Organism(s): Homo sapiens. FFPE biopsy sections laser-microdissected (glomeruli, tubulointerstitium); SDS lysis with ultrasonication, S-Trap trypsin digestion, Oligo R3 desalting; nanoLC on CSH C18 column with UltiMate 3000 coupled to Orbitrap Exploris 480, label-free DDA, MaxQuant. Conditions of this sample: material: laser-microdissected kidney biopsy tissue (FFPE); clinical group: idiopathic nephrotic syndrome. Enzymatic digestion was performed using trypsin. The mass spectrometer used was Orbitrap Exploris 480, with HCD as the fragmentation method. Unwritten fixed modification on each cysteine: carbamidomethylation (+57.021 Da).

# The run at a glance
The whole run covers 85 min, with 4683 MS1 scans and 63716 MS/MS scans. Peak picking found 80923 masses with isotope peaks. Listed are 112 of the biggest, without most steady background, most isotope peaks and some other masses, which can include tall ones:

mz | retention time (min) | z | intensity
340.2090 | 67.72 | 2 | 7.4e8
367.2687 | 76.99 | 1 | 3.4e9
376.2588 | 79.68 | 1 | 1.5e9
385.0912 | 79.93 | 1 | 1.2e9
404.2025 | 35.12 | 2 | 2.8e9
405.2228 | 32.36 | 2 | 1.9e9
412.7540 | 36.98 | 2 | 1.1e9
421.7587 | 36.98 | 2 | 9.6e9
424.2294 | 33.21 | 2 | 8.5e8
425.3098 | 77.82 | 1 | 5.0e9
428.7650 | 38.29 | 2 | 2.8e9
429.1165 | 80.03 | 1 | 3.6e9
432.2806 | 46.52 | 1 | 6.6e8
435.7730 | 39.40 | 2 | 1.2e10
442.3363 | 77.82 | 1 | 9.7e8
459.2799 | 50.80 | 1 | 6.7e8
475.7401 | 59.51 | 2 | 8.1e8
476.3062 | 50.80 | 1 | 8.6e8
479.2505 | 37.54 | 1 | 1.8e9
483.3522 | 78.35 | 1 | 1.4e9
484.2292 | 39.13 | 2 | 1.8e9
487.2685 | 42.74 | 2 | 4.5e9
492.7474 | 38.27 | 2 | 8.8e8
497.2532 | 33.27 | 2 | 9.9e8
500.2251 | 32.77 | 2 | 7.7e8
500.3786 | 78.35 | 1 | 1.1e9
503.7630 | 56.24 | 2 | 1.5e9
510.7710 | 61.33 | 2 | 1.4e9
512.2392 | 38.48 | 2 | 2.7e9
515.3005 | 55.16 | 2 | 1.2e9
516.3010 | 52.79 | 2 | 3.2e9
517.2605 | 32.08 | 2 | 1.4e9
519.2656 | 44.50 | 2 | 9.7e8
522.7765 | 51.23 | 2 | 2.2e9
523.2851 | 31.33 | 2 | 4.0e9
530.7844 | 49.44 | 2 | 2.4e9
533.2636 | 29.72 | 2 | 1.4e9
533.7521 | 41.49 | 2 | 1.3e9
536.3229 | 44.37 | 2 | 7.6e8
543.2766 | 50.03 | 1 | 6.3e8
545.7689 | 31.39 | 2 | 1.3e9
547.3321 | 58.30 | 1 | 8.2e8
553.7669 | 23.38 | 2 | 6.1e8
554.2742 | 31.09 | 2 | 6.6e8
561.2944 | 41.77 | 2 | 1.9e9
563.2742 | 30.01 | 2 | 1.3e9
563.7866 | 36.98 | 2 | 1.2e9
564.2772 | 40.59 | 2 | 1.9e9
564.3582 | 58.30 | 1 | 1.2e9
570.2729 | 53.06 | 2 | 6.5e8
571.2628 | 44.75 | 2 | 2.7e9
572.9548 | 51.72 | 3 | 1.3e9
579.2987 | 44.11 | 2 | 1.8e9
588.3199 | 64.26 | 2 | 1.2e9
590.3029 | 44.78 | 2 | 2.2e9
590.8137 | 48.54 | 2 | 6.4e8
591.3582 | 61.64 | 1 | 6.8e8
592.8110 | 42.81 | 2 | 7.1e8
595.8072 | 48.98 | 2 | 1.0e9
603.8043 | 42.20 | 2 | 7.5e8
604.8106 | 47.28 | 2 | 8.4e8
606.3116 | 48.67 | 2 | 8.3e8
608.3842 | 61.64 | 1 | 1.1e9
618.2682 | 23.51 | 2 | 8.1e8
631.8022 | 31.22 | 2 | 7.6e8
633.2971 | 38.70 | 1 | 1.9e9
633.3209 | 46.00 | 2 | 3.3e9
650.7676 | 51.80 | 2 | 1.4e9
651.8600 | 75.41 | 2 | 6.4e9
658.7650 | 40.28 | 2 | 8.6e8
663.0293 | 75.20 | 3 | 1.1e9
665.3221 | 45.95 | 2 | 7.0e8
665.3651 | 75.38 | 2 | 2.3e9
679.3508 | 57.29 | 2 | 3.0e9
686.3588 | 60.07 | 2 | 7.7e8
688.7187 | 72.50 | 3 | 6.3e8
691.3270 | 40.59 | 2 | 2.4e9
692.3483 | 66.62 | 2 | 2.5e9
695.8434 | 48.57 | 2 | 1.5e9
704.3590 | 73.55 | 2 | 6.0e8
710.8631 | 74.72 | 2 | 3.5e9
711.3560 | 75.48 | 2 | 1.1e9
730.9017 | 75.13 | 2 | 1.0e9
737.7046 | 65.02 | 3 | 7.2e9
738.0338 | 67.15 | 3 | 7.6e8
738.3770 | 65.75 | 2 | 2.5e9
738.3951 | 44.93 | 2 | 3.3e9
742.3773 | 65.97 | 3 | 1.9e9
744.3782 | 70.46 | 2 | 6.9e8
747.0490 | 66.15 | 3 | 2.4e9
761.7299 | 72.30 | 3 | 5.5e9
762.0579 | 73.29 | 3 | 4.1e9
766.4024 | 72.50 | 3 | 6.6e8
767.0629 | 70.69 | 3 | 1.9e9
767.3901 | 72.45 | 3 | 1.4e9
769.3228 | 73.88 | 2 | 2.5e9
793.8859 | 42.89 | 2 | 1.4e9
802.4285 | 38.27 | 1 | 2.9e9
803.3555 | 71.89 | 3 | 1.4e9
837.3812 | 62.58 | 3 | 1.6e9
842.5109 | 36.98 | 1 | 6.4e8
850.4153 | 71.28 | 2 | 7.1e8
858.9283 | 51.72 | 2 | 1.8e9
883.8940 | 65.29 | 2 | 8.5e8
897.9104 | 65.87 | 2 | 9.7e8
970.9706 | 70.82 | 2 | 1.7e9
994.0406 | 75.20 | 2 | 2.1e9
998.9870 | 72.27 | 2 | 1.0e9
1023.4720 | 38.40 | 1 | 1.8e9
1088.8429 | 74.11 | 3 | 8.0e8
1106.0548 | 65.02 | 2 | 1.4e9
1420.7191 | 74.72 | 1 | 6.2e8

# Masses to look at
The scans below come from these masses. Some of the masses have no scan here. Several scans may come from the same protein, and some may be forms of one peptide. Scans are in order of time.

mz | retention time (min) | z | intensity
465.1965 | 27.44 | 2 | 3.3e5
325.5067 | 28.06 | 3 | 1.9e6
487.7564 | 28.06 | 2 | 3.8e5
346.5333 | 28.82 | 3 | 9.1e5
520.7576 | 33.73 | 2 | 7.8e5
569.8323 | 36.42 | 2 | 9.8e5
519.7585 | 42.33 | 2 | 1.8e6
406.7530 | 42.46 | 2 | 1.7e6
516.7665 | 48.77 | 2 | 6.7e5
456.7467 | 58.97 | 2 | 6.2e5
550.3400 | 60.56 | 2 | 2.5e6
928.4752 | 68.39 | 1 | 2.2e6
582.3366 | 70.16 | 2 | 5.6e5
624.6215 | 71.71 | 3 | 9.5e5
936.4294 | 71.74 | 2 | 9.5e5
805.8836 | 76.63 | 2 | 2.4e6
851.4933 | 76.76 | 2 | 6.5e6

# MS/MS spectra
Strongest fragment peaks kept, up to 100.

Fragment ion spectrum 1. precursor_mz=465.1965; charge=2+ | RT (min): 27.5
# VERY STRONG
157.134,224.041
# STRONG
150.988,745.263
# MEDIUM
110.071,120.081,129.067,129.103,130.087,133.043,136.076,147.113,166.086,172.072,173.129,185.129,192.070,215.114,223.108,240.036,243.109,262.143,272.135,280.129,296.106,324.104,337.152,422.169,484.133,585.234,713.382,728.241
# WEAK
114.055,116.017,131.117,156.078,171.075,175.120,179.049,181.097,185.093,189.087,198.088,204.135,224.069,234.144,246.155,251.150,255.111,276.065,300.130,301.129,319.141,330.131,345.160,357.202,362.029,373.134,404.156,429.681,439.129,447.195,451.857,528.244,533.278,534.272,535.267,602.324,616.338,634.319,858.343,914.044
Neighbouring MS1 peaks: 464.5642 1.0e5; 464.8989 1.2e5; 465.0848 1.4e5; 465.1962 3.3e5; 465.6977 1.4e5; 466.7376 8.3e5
Shortlist:
- ALCYCDK, confident
Protein: Tubulointerstitial nephritis antigen (TINAG, Q9UJW2)
Ions assigned: y(1)-H2O (129.103), y(1)-NH3 (130.087), C(cam) immonium (133.043), Y immonium (136.076), y(1) (147.113), a(2) (157.134), b(2) (185.129), y(2) (262.143), b(3) (345.160), y(5)^2+ (373.134), y(3)-H2O (404.156), y(3) (422.169), y(6)^2+ (429.681), internal YCD (439.129), internal CYC (484.133), y(4) (585.234), y(5)-NH3 (728.241), y(5) (745.263), y(6) (858.343)

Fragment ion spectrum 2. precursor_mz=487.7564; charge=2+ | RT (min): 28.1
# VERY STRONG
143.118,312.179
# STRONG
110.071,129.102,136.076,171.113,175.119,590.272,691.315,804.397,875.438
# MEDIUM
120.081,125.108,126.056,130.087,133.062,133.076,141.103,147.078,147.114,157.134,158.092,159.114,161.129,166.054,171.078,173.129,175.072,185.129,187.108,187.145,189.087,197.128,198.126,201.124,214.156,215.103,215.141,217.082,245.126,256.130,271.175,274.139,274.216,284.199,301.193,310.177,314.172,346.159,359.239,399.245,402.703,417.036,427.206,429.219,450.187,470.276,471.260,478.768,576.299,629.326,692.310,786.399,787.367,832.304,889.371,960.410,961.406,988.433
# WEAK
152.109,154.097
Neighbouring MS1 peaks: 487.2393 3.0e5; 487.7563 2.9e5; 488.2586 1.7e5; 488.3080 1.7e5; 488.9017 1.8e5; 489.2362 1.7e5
Shortlist:
- VALTYDHR, confident
Protein: Dihydrolipoyllysine-residue succinyltransferase component of 2-oxoglutarate dehydrogenase complex, mitochondrial (DLST, P36957)
Ions assigned: H immonium (110.071), Y immonium (136.076), a(2) (143.118), internal AL-CO (157.134), y(1)-NH3 (158.092), b(2) (171.113), y(1) (175.119), internal AL (185.129), internal LT-CO (187.145), internal LT-H2O (197.128), internal LT (215.141), b(3) (284.199), y(2) (312.179), y(5)^2+ (346.159), y(6)^2+ (402.703), y(3) (427.206), y(7)-H2O^2+ (429.219), y(4) (590.272), y(5) (691.315), y(6)-H2O (786.399), y(6)-NH3 (787.367), y(6) (804.397), y(7) (875.438)

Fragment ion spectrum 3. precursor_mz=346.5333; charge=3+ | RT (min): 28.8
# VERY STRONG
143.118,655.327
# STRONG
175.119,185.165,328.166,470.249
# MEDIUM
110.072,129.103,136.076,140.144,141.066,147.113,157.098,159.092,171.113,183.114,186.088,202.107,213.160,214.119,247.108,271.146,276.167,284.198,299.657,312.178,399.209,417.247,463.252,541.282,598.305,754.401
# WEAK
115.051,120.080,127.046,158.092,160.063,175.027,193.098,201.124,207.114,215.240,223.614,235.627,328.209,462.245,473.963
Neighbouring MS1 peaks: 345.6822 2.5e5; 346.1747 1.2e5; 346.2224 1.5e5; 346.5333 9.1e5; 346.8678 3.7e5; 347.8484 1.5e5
Shortlist:
- GLLVGGAASHR, confident
Protein: Nicotinate-nucleotide pyrophosphorylase [carboxylating] (QPRT, Q15274)
Ions assigned: H immonium (110.072), internal GG (115.051), internal VG-CO (129.103), a(2) (143.118), internal VG (157.098), y(1)-NH3 (158.092), b(2) (171.113), y(1) (175.119), internal LV-CO (185.165), internal GGA (186.088), internal LV (213.160), internal VGG (214.119), y(4)^2+ (235.627), y(5)^2+ (271.146), b(3) (284.198), y(6)^2+ (299.657), y(2) (312.178), y(7)^2+ (328.166), y(3) (399.209), y(4) (470.249), y(5) (541.282), y(6) (598.305), y(7) (655.327), y(8) (754.401)

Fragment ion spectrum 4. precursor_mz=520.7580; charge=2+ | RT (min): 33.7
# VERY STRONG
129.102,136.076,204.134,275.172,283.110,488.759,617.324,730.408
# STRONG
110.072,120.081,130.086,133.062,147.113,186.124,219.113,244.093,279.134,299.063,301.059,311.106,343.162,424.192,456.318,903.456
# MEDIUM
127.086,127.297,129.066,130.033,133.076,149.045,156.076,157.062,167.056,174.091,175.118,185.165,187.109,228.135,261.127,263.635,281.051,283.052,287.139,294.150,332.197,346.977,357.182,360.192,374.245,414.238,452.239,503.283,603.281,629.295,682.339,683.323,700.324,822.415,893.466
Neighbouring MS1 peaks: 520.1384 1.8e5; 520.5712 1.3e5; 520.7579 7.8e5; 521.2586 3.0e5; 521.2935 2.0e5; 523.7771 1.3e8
Shortlist:
- M(ox)YLNEVAGK, confident
Protein: Argininosuccinate synthase (ASS1, P00966)
Ions assigned: internal AG (129.066), y(1)-H2O (129.102), y(1)-NH3 (130.086), Y immonium (136.076), y(1) (147.113), y(2)-H2O (186.124), y(2)-NH3 (187.109), y(2) (204.134), internal LN (228.135), internal NE (244.093), y(3) (275.172), a(2) (283.110), b(2) (311.106), internal NEV (343.162), b(3)-CH4SO (360.192), y(4) (374.245), b(3) (424.192), prec-CH4SO^2+ (488.759), y(5) (503.283), b(5)-CH4SO (603.281), y(6) (617.324), y(7) (730.408), y(8) (893.466)

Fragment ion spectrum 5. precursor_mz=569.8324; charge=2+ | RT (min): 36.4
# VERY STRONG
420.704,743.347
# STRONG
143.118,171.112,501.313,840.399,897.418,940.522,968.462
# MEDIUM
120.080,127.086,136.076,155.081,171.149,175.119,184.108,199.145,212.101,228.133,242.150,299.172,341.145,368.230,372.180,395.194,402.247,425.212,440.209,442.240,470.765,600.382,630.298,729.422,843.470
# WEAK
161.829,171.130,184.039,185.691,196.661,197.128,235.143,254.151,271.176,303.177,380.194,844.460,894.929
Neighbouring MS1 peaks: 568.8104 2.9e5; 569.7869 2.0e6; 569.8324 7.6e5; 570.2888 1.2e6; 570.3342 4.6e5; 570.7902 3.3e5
Shortlist:
- VVPNEVVVQR, confident
Protein: Gelsolin (GSN, P06396)
Ions assigned: a(2) (171.149), y(1) (175.119), b(2) (199.145), y(2) (303.177), internal PNE (341.145), y(3) (402.247), y(8)^2+ (470.765), y(4) (501.313), y(5) (600.382), y(6) (729.422), y(7) (843.470), y(8) (940.522)

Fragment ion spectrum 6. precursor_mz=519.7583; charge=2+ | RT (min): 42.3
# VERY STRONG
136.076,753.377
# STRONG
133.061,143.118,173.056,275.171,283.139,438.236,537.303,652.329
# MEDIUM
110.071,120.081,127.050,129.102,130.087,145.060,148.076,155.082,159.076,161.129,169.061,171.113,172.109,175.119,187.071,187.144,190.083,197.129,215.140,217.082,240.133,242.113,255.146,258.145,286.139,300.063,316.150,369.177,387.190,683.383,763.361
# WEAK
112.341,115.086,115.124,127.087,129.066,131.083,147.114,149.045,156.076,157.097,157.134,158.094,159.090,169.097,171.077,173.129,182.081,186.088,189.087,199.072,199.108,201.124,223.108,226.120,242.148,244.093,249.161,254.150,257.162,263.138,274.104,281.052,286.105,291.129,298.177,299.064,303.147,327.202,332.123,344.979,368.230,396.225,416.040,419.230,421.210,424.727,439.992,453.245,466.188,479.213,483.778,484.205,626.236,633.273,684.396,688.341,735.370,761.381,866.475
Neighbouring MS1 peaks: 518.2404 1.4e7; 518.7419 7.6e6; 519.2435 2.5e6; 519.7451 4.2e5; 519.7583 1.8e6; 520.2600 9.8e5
Shortlist: no peptide assigned

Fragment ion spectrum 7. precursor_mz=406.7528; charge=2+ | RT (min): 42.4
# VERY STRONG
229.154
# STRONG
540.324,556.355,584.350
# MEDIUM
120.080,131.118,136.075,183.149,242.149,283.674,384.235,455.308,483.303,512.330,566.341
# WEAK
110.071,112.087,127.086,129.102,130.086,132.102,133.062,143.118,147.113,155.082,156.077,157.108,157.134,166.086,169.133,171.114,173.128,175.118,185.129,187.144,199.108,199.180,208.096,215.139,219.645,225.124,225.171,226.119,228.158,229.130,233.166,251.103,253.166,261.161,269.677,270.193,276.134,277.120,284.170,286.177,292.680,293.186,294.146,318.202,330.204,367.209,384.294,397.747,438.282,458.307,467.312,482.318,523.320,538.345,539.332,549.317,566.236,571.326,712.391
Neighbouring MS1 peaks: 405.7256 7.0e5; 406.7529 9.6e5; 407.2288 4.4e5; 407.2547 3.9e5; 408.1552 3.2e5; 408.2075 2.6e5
Shortlist:
- RLNVTPL, probable
Protein: Acetyl-CoA acetyltransferase, mitochondrial (ACAT1, P24752)
Ions assigned: R-NH3 immonium (112.087), y(1) (132.102), internal TP-CO (171.114), internal TP (199.108), y(2) (229.154), b(2)-NH3 (253.166), b(2) (270.193), b(5)-H2O^2+ (283.674), b(5)-NH3^2+ (284.170), b(5)^2+ (292.680), y(3) (330.204), b(3)-NH3 (367.209), b(3) (384.235), prec-H2O^2+ (397.747), a(4) (455.308), b(4) (483.303), a(5) (556.355), b(5)-H2O (566.341), b(5) (584.350)

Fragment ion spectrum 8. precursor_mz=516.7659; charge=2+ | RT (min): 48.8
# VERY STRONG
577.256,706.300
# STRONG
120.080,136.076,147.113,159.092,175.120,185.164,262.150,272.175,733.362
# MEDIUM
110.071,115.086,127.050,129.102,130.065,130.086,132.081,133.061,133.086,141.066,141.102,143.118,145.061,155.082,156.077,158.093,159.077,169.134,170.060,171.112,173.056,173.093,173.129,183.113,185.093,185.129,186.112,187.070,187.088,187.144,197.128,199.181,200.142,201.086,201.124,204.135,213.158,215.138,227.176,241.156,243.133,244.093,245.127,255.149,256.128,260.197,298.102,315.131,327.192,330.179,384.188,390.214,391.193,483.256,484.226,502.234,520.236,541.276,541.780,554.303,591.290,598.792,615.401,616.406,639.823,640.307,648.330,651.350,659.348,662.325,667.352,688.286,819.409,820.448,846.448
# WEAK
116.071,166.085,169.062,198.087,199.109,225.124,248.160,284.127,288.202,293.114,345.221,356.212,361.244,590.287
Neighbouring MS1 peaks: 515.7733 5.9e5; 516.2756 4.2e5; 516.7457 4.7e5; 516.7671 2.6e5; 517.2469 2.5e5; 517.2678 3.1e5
Shortlist:
- WIAANSWGK, confident
Protein: Tubulointerstitial nephritis antigen (TINAG, Q9UJW2)
Ions assigned: y(1)-H2O (129.102), y(1)-NH3 (130.086), y(1) (147.113), W immonium (159.092), y(2) (204.135), a(2) (272.175), y(3) (390.214), y(5) (591.290), y(6) (662.325), y(7) (733.362), y(8) (846.448)

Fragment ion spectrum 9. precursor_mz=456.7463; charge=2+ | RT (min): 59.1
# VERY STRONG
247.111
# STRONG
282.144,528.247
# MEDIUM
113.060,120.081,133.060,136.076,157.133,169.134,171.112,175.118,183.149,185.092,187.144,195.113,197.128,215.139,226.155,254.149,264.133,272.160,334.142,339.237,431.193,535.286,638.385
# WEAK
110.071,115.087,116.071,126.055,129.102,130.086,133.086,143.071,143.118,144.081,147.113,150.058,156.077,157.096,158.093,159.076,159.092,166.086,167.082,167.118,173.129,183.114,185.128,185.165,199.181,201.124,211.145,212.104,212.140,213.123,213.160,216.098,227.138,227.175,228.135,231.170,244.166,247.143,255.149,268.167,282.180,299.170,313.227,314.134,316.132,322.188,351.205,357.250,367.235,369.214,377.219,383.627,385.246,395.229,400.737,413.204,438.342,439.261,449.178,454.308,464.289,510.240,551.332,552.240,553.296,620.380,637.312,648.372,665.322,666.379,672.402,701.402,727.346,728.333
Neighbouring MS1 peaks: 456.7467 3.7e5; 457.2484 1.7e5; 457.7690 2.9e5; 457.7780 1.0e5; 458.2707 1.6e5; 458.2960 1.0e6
Shortlist:
- LGTLPPSPM, confident
Protein: Tubulointerstitial nephritis antigen (TINAG, Q9UJW2)
Ions assigned: a(2) (143.118), y(1) (150.058), internal PS-CO (157.096), internal GT (159.076), internal PS-H2O (167.082), internal PP-CO (167.118), b(2) (171.112), internal LP-CO (183.149), internal PS (185.092), internal TL-CO (187.144), internal PP (195.113), internal TL-H2O (197.128), internal LP (211.145), internal TL (215.139), a(3) (244.166), y(2) (247.111), b(3)-H2O (254.149), internal PPS-H2O (264.133), b(3) (272.160), internal PPS (282.144), y(3)-H2O (316.132), y(3) (334.142), a(4) (357.250), b(4)-H2O (367.235), internal GTLP (369.214), b(4) (385.246), internal LPPS (395.229), y(4) (431.193), b(5)-H2O (464.289), y(5)-H2O (510.240), y(5) (528.247), a(7) (638.385), b(7)-H2O (648.372), b(7) (666.379)

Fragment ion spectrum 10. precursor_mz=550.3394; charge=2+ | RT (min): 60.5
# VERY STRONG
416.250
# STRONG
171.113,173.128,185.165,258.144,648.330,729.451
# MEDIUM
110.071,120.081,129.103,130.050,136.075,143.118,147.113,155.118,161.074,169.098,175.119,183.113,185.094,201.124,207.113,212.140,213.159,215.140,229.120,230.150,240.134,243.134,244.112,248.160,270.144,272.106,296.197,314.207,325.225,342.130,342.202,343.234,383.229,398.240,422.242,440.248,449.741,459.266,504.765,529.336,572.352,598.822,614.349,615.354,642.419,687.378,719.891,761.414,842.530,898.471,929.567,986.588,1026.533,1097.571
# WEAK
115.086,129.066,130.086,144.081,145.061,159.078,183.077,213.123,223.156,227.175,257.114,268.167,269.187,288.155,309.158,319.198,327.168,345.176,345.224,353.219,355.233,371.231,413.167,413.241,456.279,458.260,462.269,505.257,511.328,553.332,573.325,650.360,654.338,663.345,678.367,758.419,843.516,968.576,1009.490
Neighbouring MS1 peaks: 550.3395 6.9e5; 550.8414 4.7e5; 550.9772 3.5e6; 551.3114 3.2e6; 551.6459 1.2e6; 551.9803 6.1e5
Shortlist:
- LGSLSLLPATK, confident
Protein: Acetyl-CoA acetyltransferase, mitochondrial (ACAT1, P24752)
Ions assigned: y(1)-H2O (129.103), y(1)-NH3 (130.086), a(2) (143.118), internal GS (145.061), y(1) (147.113), internal PA (169.098), b(2) (171.113), internal SL-CO (173.128), internal SL-H2O (183.113), internal SL (201.124), internal LL (227.175), a(3) (230.150), b(3)-H2O (240.134), y(2) (248.160), b(3) (258.144), internal PAT (270.144), internal SLS (288.155), internal LSL-H2O (296.197), internal LSL (314.207), y(3) (319.198), a(4) (343.234), internal GSLS (345.176), b(4)-H2O (353.219), b(4) (371.231), internal LPAT (383.229), y(4)-H2O (398.240), y(4) (416.250), b(5)-H2O (440.248), y(9)-H2O^2+ (456.279), b(5) (458.260), y(5)-H2O (511.328), y(5) (529.336), b(6)-H2O (553.332), y(6) (642.419), y(7) (729.451), y(8) (842.530), y(9) (929.567), y(10)-H2O (968.576), y(10) (986.588)

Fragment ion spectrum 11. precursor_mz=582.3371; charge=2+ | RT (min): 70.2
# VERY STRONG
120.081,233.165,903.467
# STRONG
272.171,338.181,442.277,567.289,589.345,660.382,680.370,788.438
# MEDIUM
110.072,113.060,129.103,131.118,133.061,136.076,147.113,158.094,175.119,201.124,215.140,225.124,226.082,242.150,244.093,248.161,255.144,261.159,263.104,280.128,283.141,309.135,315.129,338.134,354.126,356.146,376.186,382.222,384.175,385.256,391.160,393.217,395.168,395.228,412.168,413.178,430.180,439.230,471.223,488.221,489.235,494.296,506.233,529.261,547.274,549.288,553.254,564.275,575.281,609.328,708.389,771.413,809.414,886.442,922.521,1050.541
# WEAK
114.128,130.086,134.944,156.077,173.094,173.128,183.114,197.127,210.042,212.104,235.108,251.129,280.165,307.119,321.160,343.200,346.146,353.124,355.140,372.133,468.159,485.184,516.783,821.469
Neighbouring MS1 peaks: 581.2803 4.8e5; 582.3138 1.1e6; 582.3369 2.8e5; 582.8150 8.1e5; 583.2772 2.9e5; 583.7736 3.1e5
Shortlist:
- IQTLVDVFTK, confident
Protein: Caspase-14 (CASP14, P31944), a common contaminant
Ions assigned: F immonium (120.081), y(1)-H2O (129.103), y(1)-NH3 (130.086), y(1) (147.113), b(2)-NH3 (225.124), b(2) (242.150), y(2) (248.161), b(3) (343.200), y(3) (395.228), y(4) (494.296), y(9)-H2O^2+ (516.783), y(5) (609.328), y(6) (708.389), y(7) (821.469), y(8) (922.521)

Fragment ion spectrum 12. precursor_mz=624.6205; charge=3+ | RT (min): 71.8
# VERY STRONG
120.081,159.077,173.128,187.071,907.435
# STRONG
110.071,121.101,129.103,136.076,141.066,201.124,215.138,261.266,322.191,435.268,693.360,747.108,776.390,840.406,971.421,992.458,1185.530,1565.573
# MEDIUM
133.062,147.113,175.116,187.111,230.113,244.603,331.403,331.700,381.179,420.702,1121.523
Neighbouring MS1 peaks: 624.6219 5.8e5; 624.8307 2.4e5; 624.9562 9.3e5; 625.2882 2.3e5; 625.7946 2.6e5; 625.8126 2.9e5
Shortlist:
- GEISATQDVMM(ox)EEIFR, confident
Protein: Bleomycin hydrolase (BLMH, Q13867)
Ions assigned: F immonium (120.081), a(2) (159.077), y(1) (175.116), b(2) (187.071), y(2) (322.191), y(6)^2+ (420.702), y(3) (435.268), y(5) (693.360), y(6)-CH4SO (776.390), y(6) (840.406), y(7)-CH4SO (907.435), y(7) (971.421), y(9) (1185.530)

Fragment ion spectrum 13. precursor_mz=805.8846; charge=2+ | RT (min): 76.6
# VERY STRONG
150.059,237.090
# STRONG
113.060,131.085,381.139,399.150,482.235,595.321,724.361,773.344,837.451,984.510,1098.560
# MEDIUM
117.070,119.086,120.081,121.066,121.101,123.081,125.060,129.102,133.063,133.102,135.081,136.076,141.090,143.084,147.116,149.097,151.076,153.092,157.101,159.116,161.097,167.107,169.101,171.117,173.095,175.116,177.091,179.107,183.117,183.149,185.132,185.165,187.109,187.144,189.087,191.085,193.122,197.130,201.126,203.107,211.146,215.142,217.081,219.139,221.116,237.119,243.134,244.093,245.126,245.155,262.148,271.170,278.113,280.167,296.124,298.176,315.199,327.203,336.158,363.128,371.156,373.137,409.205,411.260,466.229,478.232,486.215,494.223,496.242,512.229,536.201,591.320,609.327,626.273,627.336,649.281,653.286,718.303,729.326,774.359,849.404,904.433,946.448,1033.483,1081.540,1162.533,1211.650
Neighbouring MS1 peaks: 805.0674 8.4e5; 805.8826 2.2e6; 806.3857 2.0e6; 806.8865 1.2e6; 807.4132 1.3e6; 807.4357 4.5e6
Shortlist:
- ESPLSLYNEELVSM, confident
Protein: Argininosuccinate synthase (ASS1, P00966)
Ions assigned: Y immonium (136.076), y(1) (150.059), a(2) (189.087), b(2) (217.081), y(2) (237.090), internal SPL-H2O (280.167), b(3)-H2O (296.124), internal SPL (298.176), y(3) (336.158), internal NEE (373.137), b(4)-H2O (409.205), internal PLSL (411.260), internal SLYN (478.232), b(5)-H2O (496.242), internal YNEE (536.201), b(6)-H2O (609.327), b(6) (627.336), b(8) (904.433), b(9) (1033.483), b(10) (1162.533)

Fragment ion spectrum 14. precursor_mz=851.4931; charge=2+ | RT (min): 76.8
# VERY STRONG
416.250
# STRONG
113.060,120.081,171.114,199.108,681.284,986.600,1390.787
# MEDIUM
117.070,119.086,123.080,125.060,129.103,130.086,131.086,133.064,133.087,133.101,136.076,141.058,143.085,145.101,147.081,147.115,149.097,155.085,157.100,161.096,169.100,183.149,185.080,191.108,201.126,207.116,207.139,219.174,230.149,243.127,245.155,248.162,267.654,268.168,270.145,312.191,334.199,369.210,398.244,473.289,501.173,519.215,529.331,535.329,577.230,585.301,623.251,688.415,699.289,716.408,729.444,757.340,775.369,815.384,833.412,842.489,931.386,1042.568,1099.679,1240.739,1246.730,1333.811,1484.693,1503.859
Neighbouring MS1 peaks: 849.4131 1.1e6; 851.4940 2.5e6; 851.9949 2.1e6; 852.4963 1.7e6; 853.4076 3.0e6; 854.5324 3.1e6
Against scan 10, this peptide measures about 602.31 Da heavier. Shared peaks include scan 10's y(1), y(2), y(4), y(5), y(7) and y(10).
Shortlist:
- TPIGSFLGSLSLLPATK, confident
Protein: Acetyl-CoA acetyltransferase, mitochondrial (ACAT1, P24752)
Ions assigned: F immonium (120.081), y(1)-H2O (129.103), y(1)-NH3 (130.086), y(1) (147.115), a(2) (171.114), b(2) (199.108), y(2)-H2O (230.149), y(2) (248.162), internal PIG (268.168), internal PAT (270.145), b(3) (312.191), b(4) (369.210), y(4)-H2O (398.244), y(4) (416.250), y(5) (529.331), b(6)-H2O (585.301), b(7) (716.408), y(7) (729.444), prec-H2O^2+ (842.489), y(10) (986.600), b(11)-H2O (1042.568), y(11) (1099.679), y(12) (1246.730), y(14) (1390.787), y(15) (1503.859)

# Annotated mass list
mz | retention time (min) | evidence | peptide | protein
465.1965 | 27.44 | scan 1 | ALCYCDK | TINAG
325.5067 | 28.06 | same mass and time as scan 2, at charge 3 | VALTYDHR | DLST
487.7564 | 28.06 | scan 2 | VALTYDHR | DLST
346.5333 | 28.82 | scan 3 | GLLVGGAASHR | QPRT
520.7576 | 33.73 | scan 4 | M(ox)YLNEVAGK | ASS1
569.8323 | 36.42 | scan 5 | VVPNEVVVQR | GSN
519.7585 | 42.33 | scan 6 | unknown | -
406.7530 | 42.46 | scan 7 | RLNVTPL | ACAT1
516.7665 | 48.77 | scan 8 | WIAANSWGK | TINAG
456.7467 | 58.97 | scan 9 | LGTLPPSPM | TINAG
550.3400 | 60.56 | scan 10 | LGSLSLLPATK | ACAT1
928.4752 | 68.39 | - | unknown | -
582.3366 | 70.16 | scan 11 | IQTLVDVFTK | CASP14, a contaminant
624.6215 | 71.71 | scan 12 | GEISATQDVMM(ox)EEIFR | BLMH
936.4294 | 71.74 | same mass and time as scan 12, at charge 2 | GEISATQDVMM(ox)EEIFR | BLMH
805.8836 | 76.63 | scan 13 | ESPLSLYNEELVSM | ASS1
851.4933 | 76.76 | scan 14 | TPIGSFLGSLSLLPATK | ACAT1

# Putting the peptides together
- Scans 1, 8 and 9: 3 peptides of Tubulointerstitial nephritis antigen (TINAG, Q9UJW2). These scans cover residues 79-85, 192-200 and 432-440 of its 476 residues.
- Scans 4 and 13: 2 peptides of Argininosuccinate synthase (ASS1, P00966). These scans cover residues 252-260 and 364-377 of its 412 residues.
- Scans 7, 10 and 14: 3 peptides of Acetyl-CoA acetyltransferase, mitochondrial (ACAT1, P24752). These scans cover residues 50-66 and 303-309 of its 427 residues.